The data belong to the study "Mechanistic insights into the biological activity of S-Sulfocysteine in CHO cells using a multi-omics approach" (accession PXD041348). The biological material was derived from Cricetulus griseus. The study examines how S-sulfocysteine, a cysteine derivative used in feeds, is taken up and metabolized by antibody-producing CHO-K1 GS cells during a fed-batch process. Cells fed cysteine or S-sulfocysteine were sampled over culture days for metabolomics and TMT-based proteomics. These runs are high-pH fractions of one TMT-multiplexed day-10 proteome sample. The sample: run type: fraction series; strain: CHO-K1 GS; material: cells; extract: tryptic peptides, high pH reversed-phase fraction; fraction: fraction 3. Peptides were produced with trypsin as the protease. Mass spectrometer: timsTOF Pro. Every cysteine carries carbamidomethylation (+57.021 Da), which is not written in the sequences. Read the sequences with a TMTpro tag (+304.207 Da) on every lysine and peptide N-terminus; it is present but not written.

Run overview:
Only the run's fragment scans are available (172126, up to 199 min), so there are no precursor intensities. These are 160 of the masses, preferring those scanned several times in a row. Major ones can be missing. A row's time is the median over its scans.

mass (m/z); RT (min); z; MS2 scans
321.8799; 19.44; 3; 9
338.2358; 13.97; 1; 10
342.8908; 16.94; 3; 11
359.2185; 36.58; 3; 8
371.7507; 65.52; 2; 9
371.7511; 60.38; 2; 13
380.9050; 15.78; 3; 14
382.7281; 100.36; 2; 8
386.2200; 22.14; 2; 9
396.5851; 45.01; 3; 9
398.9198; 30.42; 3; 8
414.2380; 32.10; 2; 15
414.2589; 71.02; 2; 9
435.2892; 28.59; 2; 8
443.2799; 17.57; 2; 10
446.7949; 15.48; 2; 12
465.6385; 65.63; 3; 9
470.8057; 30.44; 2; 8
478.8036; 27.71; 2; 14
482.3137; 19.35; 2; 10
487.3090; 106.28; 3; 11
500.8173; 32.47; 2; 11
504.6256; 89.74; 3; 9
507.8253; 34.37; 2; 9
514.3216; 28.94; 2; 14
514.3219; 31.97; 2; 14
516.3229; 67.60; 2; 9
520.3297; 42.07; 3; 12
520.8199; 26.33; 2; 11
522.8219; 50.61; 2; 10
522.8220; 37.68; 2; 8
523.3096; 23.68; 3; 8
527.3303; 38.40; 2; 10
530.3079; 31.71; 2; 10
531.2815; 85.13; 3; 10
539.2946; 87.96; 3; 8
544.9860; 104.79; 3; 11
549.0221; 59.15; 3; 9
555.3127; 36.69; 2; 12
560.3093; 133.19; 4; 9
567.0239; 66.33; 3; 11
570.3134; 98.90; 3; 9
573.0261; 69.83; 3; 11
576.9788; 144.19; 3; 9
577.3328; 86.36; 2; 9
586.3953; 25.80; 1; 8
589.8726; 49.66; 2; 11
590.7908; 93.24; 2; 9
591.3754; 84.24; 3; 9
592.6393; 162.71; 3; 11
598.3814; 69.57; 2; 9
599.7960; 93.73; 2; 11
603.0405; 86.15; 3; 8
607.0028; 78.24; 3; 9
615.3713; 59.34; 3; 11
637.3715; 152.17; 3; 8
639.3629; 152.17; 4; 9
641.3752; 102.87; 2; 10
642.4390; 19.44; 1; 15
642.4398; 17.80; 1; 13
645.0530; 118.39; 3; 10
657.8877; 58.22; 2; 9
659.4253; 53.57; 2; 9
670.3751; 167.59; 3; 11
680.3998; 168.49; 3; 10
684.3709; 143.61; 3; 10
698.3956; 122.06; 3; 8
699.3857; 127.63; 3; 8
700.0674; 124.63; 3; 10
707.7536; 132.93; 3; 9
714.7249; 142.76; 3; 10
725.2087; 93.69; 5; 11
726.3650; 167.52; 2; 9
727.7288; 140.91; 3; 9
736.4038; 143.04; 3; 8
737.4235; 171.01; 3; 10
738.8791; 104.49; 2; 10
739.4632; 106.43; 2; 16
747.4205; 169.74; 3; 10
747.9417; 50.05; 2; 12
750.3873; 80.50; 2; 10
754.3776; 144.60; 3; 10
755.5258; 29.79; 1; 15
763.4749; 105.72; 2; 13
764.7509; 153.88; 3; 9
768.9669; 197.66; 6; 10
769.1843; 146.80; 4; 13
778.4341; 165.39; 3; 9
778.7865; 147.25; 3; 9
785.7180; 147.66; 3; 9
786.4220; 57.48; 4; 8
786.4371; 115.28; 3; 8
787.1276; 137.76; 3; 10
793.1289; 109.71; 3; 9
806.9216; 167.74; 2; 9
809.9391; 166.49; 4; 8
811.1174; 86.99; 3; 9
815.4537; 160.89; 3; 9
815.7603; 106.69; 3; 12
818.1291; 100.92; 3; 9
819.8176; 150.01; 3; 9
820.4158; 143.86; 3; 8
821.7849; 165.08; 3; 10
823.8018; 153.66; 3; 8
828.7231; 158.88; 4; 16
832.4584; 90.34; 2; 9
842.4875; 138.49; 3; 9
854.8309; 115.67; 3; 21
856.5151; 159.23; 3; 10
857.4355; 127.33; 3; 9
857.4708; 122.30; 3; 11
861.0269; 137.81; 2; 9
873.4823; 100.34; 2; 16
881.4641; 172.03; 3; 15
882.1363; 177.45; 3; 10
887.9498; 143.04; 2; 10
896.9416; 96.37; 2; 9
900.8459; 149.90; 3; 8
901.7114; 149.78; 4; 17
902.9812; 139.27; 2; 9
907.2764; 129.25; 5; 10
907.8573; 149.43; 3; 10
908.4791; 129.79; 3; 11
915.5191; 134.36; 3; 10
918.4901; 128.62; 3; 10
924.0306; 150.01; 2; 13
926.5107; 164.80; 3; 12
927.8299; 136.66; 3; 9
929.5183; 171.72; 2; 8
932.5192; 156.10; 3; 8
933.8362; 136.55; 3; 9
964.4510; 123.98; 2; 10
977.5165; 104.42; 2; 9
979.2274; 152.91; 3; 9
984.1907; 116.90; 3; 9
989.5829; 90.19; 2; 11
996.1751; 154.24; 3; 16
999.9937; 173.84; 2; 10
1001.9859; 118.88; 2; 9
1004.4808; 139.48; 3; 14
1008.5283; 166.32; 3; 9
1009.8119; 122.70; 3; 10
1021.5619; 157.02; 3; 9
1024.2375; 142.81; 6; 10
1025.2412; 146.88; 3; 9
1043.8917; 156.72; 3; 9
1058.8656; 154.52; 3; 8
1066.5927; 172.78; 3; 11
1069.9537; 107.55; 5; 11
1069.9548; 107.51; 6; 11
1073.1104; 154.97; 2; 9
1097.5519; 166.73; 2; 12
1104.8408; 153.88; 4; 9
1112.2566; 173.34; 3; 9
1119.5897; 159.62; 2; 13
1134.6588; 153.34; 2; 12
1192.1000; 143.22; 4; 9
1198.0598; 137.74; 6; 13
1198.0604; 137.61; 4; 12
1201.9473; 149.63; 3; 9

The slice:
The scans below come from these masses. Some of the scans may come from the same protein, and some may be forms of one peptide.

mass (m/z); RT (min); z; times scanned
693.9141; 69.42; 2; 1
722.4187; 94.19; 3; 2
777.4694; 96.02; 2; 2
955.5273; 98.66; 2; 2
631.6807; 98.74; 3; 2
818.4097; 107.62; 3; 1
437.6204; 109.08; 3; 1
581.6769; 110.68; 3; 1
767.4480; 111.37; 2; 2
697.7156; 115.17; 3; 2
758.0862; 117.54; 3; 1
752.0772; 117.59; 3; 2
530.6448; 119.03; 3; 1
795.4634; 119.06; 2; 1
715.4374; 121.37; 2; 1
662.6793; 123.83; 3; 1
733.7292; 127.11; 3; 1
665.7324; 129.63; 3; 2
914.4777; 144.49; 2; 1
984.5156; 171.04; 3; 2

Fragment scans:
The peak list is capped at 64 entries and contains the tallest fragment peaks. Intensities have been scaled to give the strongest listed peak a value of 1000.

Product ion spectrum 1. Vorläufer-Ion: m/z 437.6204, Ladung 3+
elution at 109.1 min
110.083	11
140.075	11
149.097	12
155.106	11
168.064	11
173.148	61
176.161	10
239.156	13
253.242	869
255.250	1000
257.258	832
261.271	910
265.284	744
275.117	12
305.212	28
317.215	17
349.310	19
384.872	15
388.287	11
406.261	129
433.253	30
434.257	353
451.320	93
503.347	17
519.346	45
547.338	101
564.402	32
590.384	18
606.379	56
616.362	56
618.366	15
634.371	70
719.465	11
Annotated peaks: no ion series assigned
Possible peptides: unknown

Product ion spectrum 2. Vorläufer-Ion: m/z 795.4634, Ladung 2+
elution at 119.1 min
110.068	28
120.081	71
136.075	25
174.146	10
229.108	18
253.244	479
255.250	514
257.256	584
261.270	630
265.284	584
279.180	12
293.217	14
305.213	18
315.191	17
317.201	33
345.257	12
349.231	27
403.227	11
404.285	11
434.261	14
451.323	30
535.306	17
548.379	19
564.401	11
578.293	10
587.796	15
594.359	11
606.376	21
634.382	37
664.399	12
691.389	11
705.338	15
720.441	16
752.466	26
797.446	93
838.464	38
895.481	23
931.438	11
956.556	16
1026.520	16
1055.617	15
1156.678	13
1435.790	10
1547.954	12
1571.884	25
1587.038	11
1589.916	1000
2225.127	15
Annotated peaks:
m/z 120.081: imm F
m/z 305.213: tag ion
m/z 434.261: b1
m/z 451.323: y1
m/z 535.306: b2
m/z 564.401: y2
m/z 606.376: a3
m/z 634.382: b3
m/z 691.389: b4
m/z 752.466: y4
m/z 838.464: b5
m/z 895.481: b6
m/z 956.556: y6
m/z 1026.520: b7
m/z 1055.617: y7
m/z 1156.678: y8
m/z 1589.916: p
Possible peptides:
  ETVGFGMLK (90%)
Source protein: Ragulator complex protein LAMTOR2 (Lamtor2, G3HG98)

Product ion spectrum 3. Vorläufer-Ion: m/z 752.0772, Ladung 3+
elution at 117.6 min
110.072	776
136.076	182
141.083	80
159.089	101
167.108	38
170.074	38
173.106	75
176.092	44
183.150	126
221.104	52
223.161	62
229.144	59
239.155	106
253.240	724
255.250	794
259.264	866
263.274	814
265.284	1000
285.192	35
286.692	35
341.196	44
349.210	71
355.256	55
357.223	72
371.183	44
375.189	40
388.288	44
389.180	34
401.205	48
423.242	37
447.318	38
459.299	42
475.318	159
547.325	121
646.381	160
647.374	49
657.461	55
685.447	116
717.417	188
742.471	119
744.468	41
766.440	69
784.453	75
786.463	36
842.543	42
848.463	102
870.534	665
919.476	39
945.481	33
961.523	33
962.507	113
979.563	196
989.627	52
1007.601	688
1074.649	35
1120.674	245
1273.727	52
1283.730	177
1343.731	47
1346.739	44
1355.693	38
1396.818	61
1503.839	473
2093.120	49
Annotated peaks:
m/z 547.325: b2
m/z 646.381: b3
m/z 717.417: b4
m/z 766.440: y4-H2O
m/z 784.453: y4
m/z 848.463: b5
m/z 945.481: b6-NH3
m/z 962.507: b6
Possible peptides:
  NQVAMNPT[Dehydrated]NTIFDAK (20%)
  NQVAMNPTNT[Dehydrated]IFDAK (20%)
  another sequence or form (60%)
Localization is not certain.
Source protein: Heat shock-related 70 kDa protein 2 (Hspa2, G3H4Z8), if the peptide is right

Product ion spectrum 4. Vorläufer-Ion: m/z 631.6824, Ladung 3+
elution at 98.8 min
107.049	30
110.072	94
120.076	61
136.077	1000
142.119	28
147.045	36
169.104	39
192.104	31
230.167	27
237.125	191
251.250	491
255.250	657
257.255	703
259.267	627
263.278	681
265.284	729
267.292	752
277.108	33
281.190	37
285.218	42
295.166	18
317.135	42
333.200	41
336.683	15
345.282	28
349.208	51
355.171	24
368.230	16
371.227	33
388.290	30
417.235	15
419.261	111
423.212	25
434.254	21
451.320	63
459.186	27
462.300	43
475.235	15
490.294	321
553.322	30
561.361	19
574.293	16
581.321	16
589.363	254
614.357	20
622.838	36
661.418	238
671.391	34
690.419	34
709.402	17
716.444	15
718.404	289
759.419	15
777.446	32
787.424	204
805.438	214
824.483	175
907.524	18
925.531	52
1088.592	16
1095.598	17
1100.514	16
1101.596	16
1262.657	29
Annotated peaks:
m/z 136.077: imm Y
m/z 419.261: b1
m/z 451.320: y1
m/z 462.300: a2
m/z 490.294: b2
m/z 589.363: b3
m/z 661.418: y3
m/z 718.404: b4
m/z 777.446: a5
m/z 787.424: b5-H2O
m/z 805.438: b5
m/z 824.483: y4
m/z 907.524: y5-H2O
m/z 925.531: y5
m/z 1088.592: y6
Possible peptides:
  NAVESYTYN[Ammonia-loss]IK (75%)
  another sequence or form (25%)
Source protein: Heat shock-related 70 kDa protein 2 (Hspa2, G3H4Z8), if the peptide is right

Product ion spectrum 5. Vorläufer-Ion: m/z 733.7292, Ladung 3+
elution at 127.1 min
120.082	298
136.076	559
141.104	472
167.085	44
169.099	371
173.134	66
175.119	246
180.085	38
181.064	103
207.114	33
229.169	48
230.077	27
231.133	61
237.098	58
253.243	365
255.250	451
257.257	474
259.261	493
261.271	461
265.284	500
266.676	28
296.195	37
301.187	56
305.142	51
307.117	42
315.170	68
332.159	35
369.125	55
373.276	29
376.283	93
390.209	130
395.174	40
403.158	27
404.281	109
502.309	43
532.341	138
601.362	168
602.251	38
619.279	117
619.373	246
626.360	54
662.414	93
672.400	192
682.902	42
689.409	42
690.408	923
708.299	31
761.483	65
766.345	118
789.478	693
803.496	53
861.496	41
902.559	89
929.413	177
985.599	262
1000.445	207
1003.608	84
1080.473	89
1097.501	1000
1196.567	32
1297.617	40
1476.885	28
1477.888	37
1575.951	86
Annotated peaks:
m/z 120.082: imm F
m/z 136.076: imm Y
m/z 175.119: y1
m/z 230.077: internal ND
m/z 332.159: internal PAY
m/z 376.283: a1
m/z 390.209: y3
m/z 404.281: b1
m/z 532.341: b2
m/z 601.362: b3-H2O
m/z 602.251: y5-NH3
m/z 619.279: y5
m/z 619.373: b3
m/z 662.414: a4
m/z 672.400: b4-H2O
m/z 690.408: b4
m/z 708.299: internal PAYFND
m/z 761.483: a5
m/z 766.345: y6
m/z 789.478: b5
m/z 902.559: b6
m/z 929.413: y7
m/z 985.599: b7-H2O
m/z 1000.445: y8
m/z 1003.608: b7
m/z 1080.473: y9-NH3
m/z 1097.501: y9
m/z 1196.567: y10
m/z 1297.617: y11
Possible peptides:
  VQSAVITVPAYFNDSQR (99%)
Source protein: Heat shock-related 70 kDa protein 2 (Hspa2, G3H4Z8)

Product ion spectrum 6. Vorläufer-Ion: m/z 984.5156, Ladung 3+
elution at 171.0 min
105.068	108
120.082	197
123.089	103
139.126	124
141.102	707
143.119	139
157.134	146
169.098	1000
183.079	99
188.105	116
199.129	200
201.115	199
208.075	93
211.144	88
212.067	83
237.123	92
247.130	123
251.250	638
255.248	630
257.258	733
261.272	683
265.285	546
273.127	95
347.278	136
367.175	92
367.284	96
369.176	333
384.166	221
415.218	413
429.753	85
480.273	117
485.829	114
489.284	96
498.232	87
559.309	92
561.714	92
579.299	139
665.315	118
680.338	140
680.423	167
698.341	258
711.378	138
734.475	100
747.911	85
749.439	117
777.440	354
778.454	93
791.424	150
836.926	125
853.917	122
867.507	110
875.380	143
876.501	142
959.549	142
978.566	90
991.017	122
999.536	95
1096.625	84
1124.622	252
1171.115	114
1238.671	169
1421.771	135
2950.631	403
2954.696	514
Annotated peaks:
m/z 120.082: imm F
m/z 247.130: y2
m/z 415.218: y4
m/z 711.378: y7-H2O
m/z 777.440: b5
m/z 876.501: b6
m/z 959.549: b7-H2O
m/z 1096.625: a8
m/z 1124.622: b8
m/z 1421.771: b11
Possible peptides:
  TSNGIVTFPAEASLFPASQNSLPALD (60%)
  another sequence or form (40%)
Source protein: Periodic tryptophan protein 2 homolog (I79_006855, G3H8W8), if the peptide is right

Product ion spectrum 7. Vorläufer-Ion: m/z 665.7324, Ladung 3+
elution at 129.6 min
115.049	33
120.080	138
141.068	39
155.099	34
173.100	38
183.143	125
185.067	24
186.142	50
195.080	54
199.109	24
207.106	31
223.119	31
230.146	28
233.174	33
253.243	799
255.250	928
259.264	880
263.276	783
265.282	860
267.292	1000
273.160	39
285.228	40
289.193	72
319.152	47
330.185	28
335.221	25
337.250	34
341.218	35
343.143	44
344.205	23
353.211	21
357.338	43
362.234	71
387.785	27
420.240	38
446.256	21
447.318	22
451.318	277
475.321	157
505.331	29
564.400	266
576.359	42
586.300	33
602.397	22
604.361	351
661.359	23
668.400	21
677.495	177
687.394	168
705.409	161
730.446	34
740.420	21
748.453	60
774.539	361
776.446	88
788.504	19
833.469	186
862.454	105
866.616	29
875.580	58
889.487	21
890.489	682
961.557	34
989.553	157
Annotated peaks:
m/z 362.234: b1
m/z 447.318: a2
m/z 451.318: y1
m/z 475.321: b2
m/z 564.400: y2
m/z 576.359: a3
m/z 604.361: b3
m/z 677.495: y3
m/z 687.394: b4-H2O
m/z 705.409: b4
m/z 748.453: a5
m/z 774.539: y4
m/z 776.446: b5
m/z 833.469: b6
m/z 875.580: y5
m/z 890.489: b7
m/z 961.557: a8
m/z 989.553: b8
Possible peptides:
  GIETAGGVMTPLIK (99%)
Source protein: Heat shock-related 70 kDa protein 2 (Hspa2, G3H4Z8)

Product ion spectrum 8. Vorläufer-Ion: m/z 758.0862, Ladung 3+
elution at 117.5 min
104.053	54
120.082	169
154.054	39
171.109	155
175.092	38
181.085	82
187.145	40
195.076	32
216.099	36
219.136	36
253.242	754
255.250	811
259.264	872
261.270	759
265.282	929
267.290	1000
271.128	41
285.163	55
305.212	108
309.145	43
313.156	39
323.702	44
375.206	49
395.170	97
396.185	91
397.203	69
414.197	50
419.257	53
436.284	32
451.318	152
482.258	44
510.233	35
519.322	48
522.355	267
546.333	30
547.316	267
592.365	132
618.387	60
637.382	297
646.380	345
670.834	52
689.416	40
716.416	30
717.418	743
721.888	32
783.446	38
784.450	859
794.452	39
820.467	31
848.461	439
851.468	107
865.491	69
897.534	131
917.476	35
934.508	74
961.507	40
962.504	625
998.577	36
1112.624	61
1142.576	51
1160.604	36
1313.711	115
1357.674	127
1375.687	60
Annotated peaks:
m/z 104.053: imm M
m/z 120.082: imm F
m/z 216.099: internal TN
m/z 305.212: tag ion
m/z 414.197: internal PTNT
m/z 419.257: b1
m/z 451.318: y1
m/z 519.322: a2
m/z 522.355: y2
m/z 547.316: b2
m/z 618.387: a3
m/z 637.382: y3
m/z 646.380: b3
m/z 717.418: b4
m/z 784.450: y4
m/z 820.467: a5
m/z 848.461: b5
m/z 897.534: y5
m/z 934.508: a6
m/z 962.504: b6
m/z 998.577: y6
m/z 1112.624: y7
m/z 1160.604: b8
m/z 1357.674: b10-H2O
m/z 1375.687: b10
Possible peptides:
  NQVAMNPTNTIFDAK (90%)
Source protein: Heat shock-related 70 kDa protein 2 (Hspa2, G3H4Z8)

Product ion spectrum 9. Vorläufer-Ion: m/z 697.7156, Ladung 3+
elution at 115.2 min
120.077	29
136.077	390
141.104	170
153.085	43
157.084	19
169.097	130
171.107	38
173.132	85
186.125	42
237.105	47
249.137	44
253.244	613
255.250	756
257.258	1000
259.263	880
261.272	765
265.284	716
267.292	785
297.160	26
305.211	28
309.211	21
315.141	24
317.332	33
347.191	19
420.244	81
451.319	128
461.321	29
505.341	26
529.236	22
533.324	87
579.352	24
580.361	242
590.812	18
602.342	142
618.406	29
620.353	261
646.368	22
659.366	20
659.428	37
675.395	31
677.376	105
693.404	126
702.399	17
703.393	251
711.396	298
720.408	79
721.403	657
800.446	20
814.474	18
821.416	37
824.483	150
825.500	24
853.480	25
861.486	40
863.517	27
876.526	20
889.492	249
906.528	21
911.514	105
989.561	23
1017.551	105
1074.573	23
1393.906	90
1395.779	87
Annotated peaks:
m/z 136.077: imm Y
m/z 305.211: tag ion
m/z 420.244: b1
m/z 451.319: y1
m/z 533.324: b2
m/z 580.361: y2
m/z 602.342: b3-H2O
m/z 620.353: b3
m/z 693.404: a4
m/z 703.393: b4-H2O
m/z 711.396: y3
m/z 721.403: b4
m/z 800.446: b5-H2O
m/z 824.483: y4
m/z 889.492: b6
m/z 911.514: y5
m/z 989.561: a7
m/z 1017.551: b7
m/z 1074.573: y6
Possible peptides:
  DLSTPAQYSLMEK (99%)
Source protein: Ras-related protein Rab-34 (Rab34, A0A9J7K0Q7)

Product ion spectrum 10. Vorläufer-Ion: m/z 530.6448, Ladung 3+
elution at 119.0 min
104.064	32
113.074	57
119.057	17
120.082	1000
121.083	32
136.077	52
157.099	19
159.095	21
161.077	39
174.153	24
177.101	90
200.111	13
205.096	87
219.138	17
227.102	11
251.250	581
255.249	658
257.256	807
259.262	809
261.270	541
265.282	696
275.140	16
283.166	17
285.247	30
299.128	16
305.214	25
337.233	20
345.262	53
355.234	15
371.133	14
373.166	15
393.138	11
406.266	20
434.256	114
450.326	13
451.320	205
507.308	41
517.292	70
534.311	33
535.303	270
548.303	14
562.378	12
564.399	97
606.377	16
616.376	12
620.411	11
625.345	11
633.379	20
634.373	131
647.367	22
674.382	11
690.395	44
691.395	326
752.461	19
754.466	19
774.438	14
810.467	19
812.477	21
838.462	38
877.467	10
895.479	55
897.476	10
Same neutral mass as scan 2, in a different charge state and at about the same time. Shared peaks include that scan's b2, b3, b4, b5, b6, y1, y2 and y4.
Annotated peaks:
m/z 120.082: imm F
m/z 305.214: tag ion
m/z 406.266: a1
m/z 434.256: b1
m/z 451.320: y1
m/z 507.308: a2
m/z 517.292: b2-H2O
m/z 535.303: b2
m/z 564.399: y2
m/z 606.377: a3
m/z 634.373: b3
m/z 691.395: b4
m/z 752.461: y4
m/z 810.467: a5
m/z 838.462: b5
m/z 877.467: b6-H2O
m/z 895.479: b6
Possible peptides:
  ETVGFGMLK (99%)
Source protein: Ragulator complex protein LAMTOR2 (Lamtor2, G3HG98)

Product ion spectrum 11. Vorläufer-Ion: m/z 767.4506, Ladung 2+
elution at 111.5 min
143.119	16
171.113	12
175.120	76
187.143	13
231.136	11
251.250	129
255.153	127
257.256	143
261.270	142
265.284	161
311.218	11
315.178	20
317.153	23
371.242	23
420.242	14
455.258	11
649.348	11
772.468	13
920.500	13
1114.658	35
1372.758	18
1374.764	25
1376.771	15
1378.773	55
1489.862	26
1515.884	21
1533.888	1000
Annotated peaks:
m/z 175.120: y1
m/z 420.242: b1
m/z 649.348: b4
m/z 772.468: y7
m/z 920.500: b7
m/z 1114.658: y11
m/z 1533.888: p
Possible peptides:
  DAGTITGLNVLR (90%)
Source protein: Heat shock-related 70 kDa protein 2 (Hspa2, G3H4Z8)

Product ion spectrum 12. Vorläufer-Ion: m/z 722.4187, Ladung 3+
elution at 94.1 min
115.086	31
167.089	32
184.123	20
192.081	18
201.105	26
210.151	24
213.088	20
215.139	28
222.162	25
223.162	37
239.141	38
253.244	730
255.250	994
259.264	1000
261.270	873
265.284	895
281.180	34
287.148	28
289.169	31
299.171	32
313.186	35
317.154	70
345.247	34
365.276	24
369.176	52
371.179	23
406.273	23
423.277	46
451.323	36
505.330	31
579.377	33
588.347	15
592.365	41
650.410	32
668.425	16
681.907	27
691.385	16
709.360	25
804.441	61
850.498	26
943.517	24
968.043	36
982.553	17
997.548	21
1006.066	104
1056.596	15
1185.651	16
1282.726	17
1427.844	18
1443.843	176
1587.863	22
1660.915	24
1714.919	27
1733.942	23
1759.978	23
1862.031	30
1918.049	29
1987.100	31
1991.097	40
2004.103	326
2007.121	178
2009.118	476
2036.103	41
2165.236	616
Annotated peaks:
m/z 451.323: y1
m/z 505.330: b2
m/z 579.377: y2
m/z 592.365: b3
m/z 650.410: y3
m/z 804.441: b5
m/z 850.498: y5
m/z 943.517: b6-NH3
m/z 1056.596: b7-NH3
m/z 1185.651: b8-NH3
m/z 1660.915: y12
m/z 1714.919: b13
m/z 1759.978: y13
m/z 2165.236: p
Possible peptides:
  TVSPDRLELEAAQK (90%)
Source protein: Importin subunit beta-1 (Kpnb1, A0A8C2MAC8)

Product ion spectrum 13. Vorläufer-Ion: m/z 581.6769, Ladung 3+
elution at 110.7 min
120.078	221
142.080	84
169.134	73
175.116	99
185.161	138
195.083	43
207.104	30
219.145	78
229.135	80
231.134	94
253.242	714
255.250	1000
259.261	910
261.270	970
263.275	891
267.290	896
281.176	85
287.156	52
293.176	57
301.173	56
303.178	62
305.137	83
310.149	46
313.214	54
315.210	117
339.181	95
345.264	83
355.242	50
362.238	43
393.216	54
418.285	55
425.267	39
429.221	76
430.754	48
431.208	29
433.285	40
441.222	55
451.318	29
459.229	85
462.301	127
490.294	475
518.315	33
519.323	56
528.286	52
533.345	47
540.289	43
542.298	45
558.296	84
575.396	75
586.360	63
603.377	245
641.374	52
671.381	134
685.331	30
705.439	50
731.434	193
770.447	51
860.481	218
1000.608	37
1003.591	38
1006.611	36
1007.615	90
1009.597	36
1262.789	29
Annotated peaks:
m/z 175.116: y1
m/z 362.238: b1
m/z 441.222: y5-H2O
m/z 459.229: y5
m/z 462.301: a2
m/z 490.294: b2
m/z 540.289: y6-H2O
m/z 558.296: y6
m/z 603.377: b3
m/z 671.381: y7
m/z 731.434: b4
m/z 770.447: y8
m/z 860.481: b5
Possible peptides:
  GQIQEIVLVGGST[Dehydrated]R (50%)
  GQIQEIVLVGGS[Dehydrated]TR (35%)
Localization is not certain.
Source protein: Heat shock-related 70 kDa protein 2 (Hspa2, G3H4Z8)

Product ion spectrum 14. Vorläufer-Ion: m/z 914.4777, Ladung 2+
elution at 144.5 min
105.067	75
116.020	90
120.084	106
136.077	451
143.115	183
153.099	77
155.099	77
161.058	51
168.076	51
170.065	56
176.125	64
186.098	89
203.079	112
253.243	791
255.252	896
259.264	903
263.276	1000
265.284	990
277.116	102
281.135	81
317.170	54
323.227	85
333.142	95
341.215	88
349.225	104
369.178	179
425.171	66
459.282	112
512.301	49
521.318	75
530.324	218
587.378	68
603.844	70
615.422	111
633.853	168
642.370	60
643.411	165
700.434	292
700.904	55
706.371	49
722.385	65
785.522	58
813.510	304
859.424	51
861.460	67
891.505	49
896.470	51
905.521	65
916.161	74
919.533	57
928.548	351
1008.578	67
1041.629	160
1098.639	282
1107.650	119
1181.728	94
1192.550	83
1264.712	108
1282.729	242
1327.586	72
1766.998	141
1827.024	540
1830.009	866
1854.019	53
Annotated peaks:
m/z 136.077: imm Y
m/z 459.282: b2
m/z 530.324: b3
m/z 643.411: b4
m/z 700.434: b5
m/z 785.522: a6
m/z 813.510: b6
m/z 928.548: b7
m/z 1041.629: b8
m/z 1098.639: b9
m/z 1282.729: b11-H2O
Possible peptides:
  GPAIGIDLGTTYSCV (99%)
Source protein: Heat shock-related 70 kDa protein 2 (Hspa2, G3H4Z8)

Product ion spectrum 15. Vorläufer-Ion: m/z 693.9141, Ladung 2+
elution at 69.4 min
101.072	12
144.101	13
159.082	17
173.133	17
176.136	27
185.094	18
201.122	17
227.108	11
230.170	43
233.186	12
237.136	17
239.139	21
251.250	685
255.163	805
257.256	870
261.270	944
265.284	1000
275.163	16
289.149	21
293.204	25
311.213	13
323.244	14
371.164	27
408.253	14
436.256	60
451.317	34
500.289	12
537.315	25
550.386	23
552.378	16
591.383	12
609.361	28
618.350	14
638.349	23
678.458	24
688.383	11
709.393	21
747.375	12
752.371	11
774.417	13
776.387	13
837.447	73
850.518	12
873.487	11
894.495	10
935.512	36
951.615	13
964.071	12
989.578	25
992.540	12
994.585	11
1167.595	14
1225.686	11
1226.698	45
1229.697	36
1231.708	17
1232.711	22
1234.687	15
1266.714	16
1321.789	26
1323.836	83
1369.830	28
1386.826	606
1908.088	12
Annotated peaks:
m/z 101.072: imm Q
m/z 408.253: a1
m/z 436.256: b1
m/z 451.317: y1
m/z 550.386: y2
m/z 638.349: b3
m/z 678.458: y3
m/z 709.393: b4
m/z 837.447: b5
m/z 850.518: y5
m/z 1386.826: p
Possible peptides:
  MTTAQVK (90%)
Source protein: Glutathione S-transferase kappa (Gstk1, A0A8C2L9Y4)

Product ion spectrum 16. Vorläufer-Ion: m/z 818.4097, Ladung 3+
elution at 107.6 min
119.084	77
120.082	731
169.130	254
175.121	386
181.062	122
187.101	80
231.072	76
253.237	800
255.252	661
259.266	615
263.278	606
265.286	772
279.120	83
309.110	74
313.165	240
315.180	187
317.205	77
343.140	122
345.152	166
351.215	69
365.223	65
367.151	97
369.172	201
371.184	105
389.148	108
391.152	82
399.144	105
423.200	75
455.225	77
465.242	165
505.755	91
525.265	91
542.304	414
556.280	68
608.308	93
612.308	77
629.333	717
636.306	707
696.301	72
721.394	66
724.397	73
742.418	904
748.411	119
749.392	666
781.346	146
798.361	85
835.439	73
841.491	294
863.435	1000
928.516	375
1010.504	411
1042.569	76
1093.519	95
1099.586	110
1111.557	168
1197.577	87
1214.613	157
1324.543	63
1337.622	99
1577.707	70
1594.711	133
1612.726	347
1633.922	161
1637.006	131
Annotated peaks:
m/z 120.082: imm F
m/z 175.121: y1
m/z 465.242: b1
m/z 542.304: y5
m/z 608.308: a3
m/z 612.308: y6-NH3
m/z 629.333: y6
m/z 636.306: b3
m/z 721.394: a4
m/z 724.397: y7-H2O
m/z 742.418: y7
m/z 749.392: b4
m/z 835.439: a5
m/z 841.491: y8
m/z 863.435: b5
m/z 928.516: y9
m/z 1010.504: b6
m/z 1042.569: y10
m/z 1099.586: y11
m/z 1111.557: b7
m/z 1197.577: y12-NH3
m/z 1214.613: y12
m/z 1337.622: b9-NH3
m/z 1594.711: b12-H2O
m/z 1612.726: b12
Possible peptides:
  CGNLNFTQDGNSVISPVGNR (99%)
Source protein: Periodic tryptophan protein 2 homolog (I79_006855, G3H8W8)

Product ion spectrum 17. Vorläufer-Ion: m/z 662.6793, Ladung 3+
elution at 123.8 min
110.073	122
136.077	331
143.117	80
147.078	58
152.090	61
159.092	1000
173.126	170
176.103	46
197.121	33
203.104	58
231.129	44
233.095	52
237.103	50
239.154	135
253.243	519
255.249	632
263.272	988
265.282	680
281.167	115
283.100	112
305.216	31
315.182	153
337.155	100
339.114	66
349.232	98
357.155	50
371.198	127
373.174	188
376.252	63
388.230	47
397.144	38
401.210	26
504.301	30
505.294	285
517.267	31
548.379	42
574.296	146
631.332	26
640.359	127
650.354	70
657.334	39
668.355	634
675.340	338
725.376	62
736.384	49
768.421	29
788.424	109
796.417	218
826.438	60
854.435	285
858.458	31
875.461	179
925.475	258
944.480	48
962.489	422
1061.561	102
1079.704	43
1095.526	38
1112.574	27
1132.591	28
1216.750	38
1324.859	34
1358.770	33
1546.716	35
Annotated peaks:
m/z 136.077: imm Y
m/z 159.092: imm W
m/z 305.216: tag ion
m/z 371.198: y3-NH3
m/z 376.252: b1
m/z 388.230: y3
m/z 505.294: b2
m/z 517.267: y4
m/z 574.296: y5
m/z 640.359: a3
m/z 650.354: b3-H2O
m/z 657.334: y6-H2O
m/z 668.355: b3
m/z 675.340: y6
m/z 788.424: y7
m/z 826.438: a4
m/z 854.435: b4
m/z 875.461: y8
m/z 925.475: b5
m/z 944.480: y9-H2O
m/z 962.489: y9
m/z 1061.561: y10
m/z 1132.591: y11
Possible peptides:
  AEYWAVSSLTGENVR (99%)
Source protein: Ras-related protein Rab-34 (Rab34, A0A9J7K0Q7)

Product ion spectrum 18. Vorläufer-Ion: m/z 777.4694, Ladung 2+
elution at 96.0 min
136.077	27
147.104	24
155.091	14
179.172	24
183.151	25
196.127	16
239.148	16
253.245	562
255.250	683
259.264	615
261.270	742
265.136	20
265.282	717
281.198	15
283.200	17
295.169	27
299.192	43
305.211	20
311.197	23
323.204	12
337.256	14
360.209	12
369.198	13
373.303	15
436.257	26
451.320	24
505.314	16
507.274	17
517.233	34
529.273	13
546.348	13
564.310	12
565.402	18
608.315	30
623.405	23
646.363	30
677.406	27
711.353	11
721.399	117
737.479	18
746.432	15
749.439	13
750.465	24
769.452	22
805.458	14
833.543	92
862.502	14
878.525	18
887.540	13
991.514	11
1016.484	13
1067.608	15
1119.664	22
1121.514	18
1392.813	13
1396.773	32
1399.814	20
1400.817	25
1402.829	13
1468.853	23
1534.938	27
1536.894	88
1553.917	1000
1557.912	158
Annotated peaks:
m/z 451.320: y1
m/z 507.274: b2
m/z 608.315: b3
m/z 623.405: y3
m/z 721.399: b4
m/z 833.543: y5
Possible peptides:
  SDTLPLATK (90%)
Source protein: Periodic tryptophan protein 2 homolog (I79_006855, G3H8W8)

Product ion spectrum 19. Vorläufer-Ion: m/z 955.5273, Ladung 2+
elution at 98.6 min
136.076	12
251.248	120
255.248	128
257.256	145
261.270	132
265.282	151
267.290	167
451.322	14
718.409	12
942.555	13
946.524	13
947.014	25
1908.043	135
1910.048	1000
Annotated peaks:
m/z 136.076: imm Y
m/z 451.322: y1
m/z 718.409: b4
m/z 942.555: y5
m/z 946.524: p-H2O(2+)
m/z 947.014: p-NH3(2+)
m/z 1910.048: p
Possible peptides:
  NAVESYTYNIK (90%)
Source protein: Heat shock-related 70 kDa protein 2 (Hspa2, G3H4Z8)

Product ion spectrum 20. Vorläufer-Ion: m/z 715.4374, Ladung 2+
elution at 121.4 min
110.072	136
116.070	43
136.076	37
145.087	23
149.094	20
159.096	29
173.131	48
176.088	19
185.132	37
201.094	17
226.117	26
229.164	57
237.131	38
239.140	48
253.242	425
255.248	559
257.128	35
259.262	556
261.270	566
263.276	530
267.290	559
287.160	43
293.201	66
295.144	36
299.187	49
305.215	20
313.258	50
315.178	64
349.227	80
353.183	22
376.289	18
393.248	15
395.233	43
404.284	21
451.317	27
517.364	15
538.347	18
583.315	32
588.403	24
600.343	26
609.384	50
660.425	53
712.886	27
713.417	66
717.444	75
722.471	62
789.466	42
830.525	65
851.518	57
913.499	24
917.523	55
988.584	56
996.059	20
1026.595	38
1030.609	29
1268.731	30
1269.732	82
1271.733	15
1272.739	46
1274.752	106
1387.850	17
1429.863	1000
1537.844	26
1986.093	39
Annotated peaks:
m/z 305.215: tag ion
m/z 376.289: a1
m/z 404.284: b1
m/z 517.364: b2
m/z 583.315: y5-NH3
m/z 588.403: b3
m/z 600.343: y5
m/z 713.417: y6
m/z 717.444: b4
m/z 830.525: b5
m/z 913.499: y8
m/z 1026.595: y9
m/z 1429.863: p
Possible peptides:
  VLAELPQSLR (90%)
Source protein: Ras-related protein Rab-34 (Rab34, A0A9J7K0Q7)
Probably mixed in: LLEEQLQHEIASK (3+), giving y1 451.317, y2 538.347, y3 609.384, b3 660.425, y4 722.471, b4 789.466, b5 917.523, b6 1030.609, b10 1537.844

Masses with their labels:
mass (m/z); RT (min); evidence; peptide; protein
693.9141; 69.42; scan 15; MTTAQVK; Gstk1
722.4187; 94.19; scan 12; TVSPDRLELEAAQK; Kpnb1
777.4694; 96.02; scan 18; SDTLPLATK; Periodic tryptophan protein 2 homolog (G3H8W8)
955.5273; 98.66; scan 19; NAVESYTYNIK; Hspa2
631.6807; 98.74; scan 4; NAVESYTYN[Ammonia-loss]IK (uncertain); Hspa2, if the peptide is right
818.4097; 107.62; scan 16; CGNLNFTQDGNSVISPVGNR; Periodic tryptophan protein 2 homolog (G3H8W8)
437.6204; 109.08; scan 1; unknown; -
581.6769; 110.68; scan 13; GQIQEIVLVGGST[Dehydrated]R (site uncertain); Hspa2
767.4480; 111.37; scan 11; DAGTITGLNVLR; Hspa2
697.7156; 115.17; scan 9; DLSTPAQYSLMEK; Rab34
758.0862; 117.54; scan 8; NQVAMNPTNTIFDAK; Hspa2
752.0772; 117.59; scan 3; NQVAMNPT[Dehydrated]NTIFDAK (only a guess); Hspa2, if the peptide is right
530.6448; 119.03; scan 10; ETVGFGMLK; Lamtor2
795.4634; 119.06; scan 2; ETVGFGMLK; Lamtor2
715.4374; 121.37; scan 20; VLAELPQSLR; Rab34
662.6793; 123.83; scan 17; AEYWAVSSLTGENVR; Rab34
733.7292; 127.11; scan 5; VQSAVITVPAYFNDSQR; Hspa2
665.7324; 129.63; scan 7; GIETAGGVMTPLIK; Hspa2
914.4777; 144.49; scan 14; GPAIGIDLGTTYSCV; Hspa2
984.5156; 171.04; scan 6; TSNGIVTFPAEASLFPASQNSLPALD (uncertain); Periodic tryptophan protein 2 homolog (G3H8W8), if the peptide is right

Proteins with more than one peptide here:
- Scans 5, 7, 8, 11, 13, 14 and 19: 7 peptides of Heat shock-related 70 kDa protein 2 (Hspa2, G3H4Z8). These scans cover residues 5-19, 58-72, 140-156, 161-172, 332-345, 405-418 and 543-553 of its 634 residues. Scans 3 and 4 may belong here too.
- Scans 9, 17 and 20: 3 peptides of Ras-related protein Rab-34 (Rab34, A0A9J7K0Q7). These scans cover residues 12-21, 170-182 and 193-207 of its 260 residues.
- Scans 16 and 18: 2 peptides of Periodic tryptophan protein 2 homolog (I79_006855, G3H8W8). These scans cover residues 1079-1098 and 1109-1117 of its 1940 residues. Scan 6 may belong here too.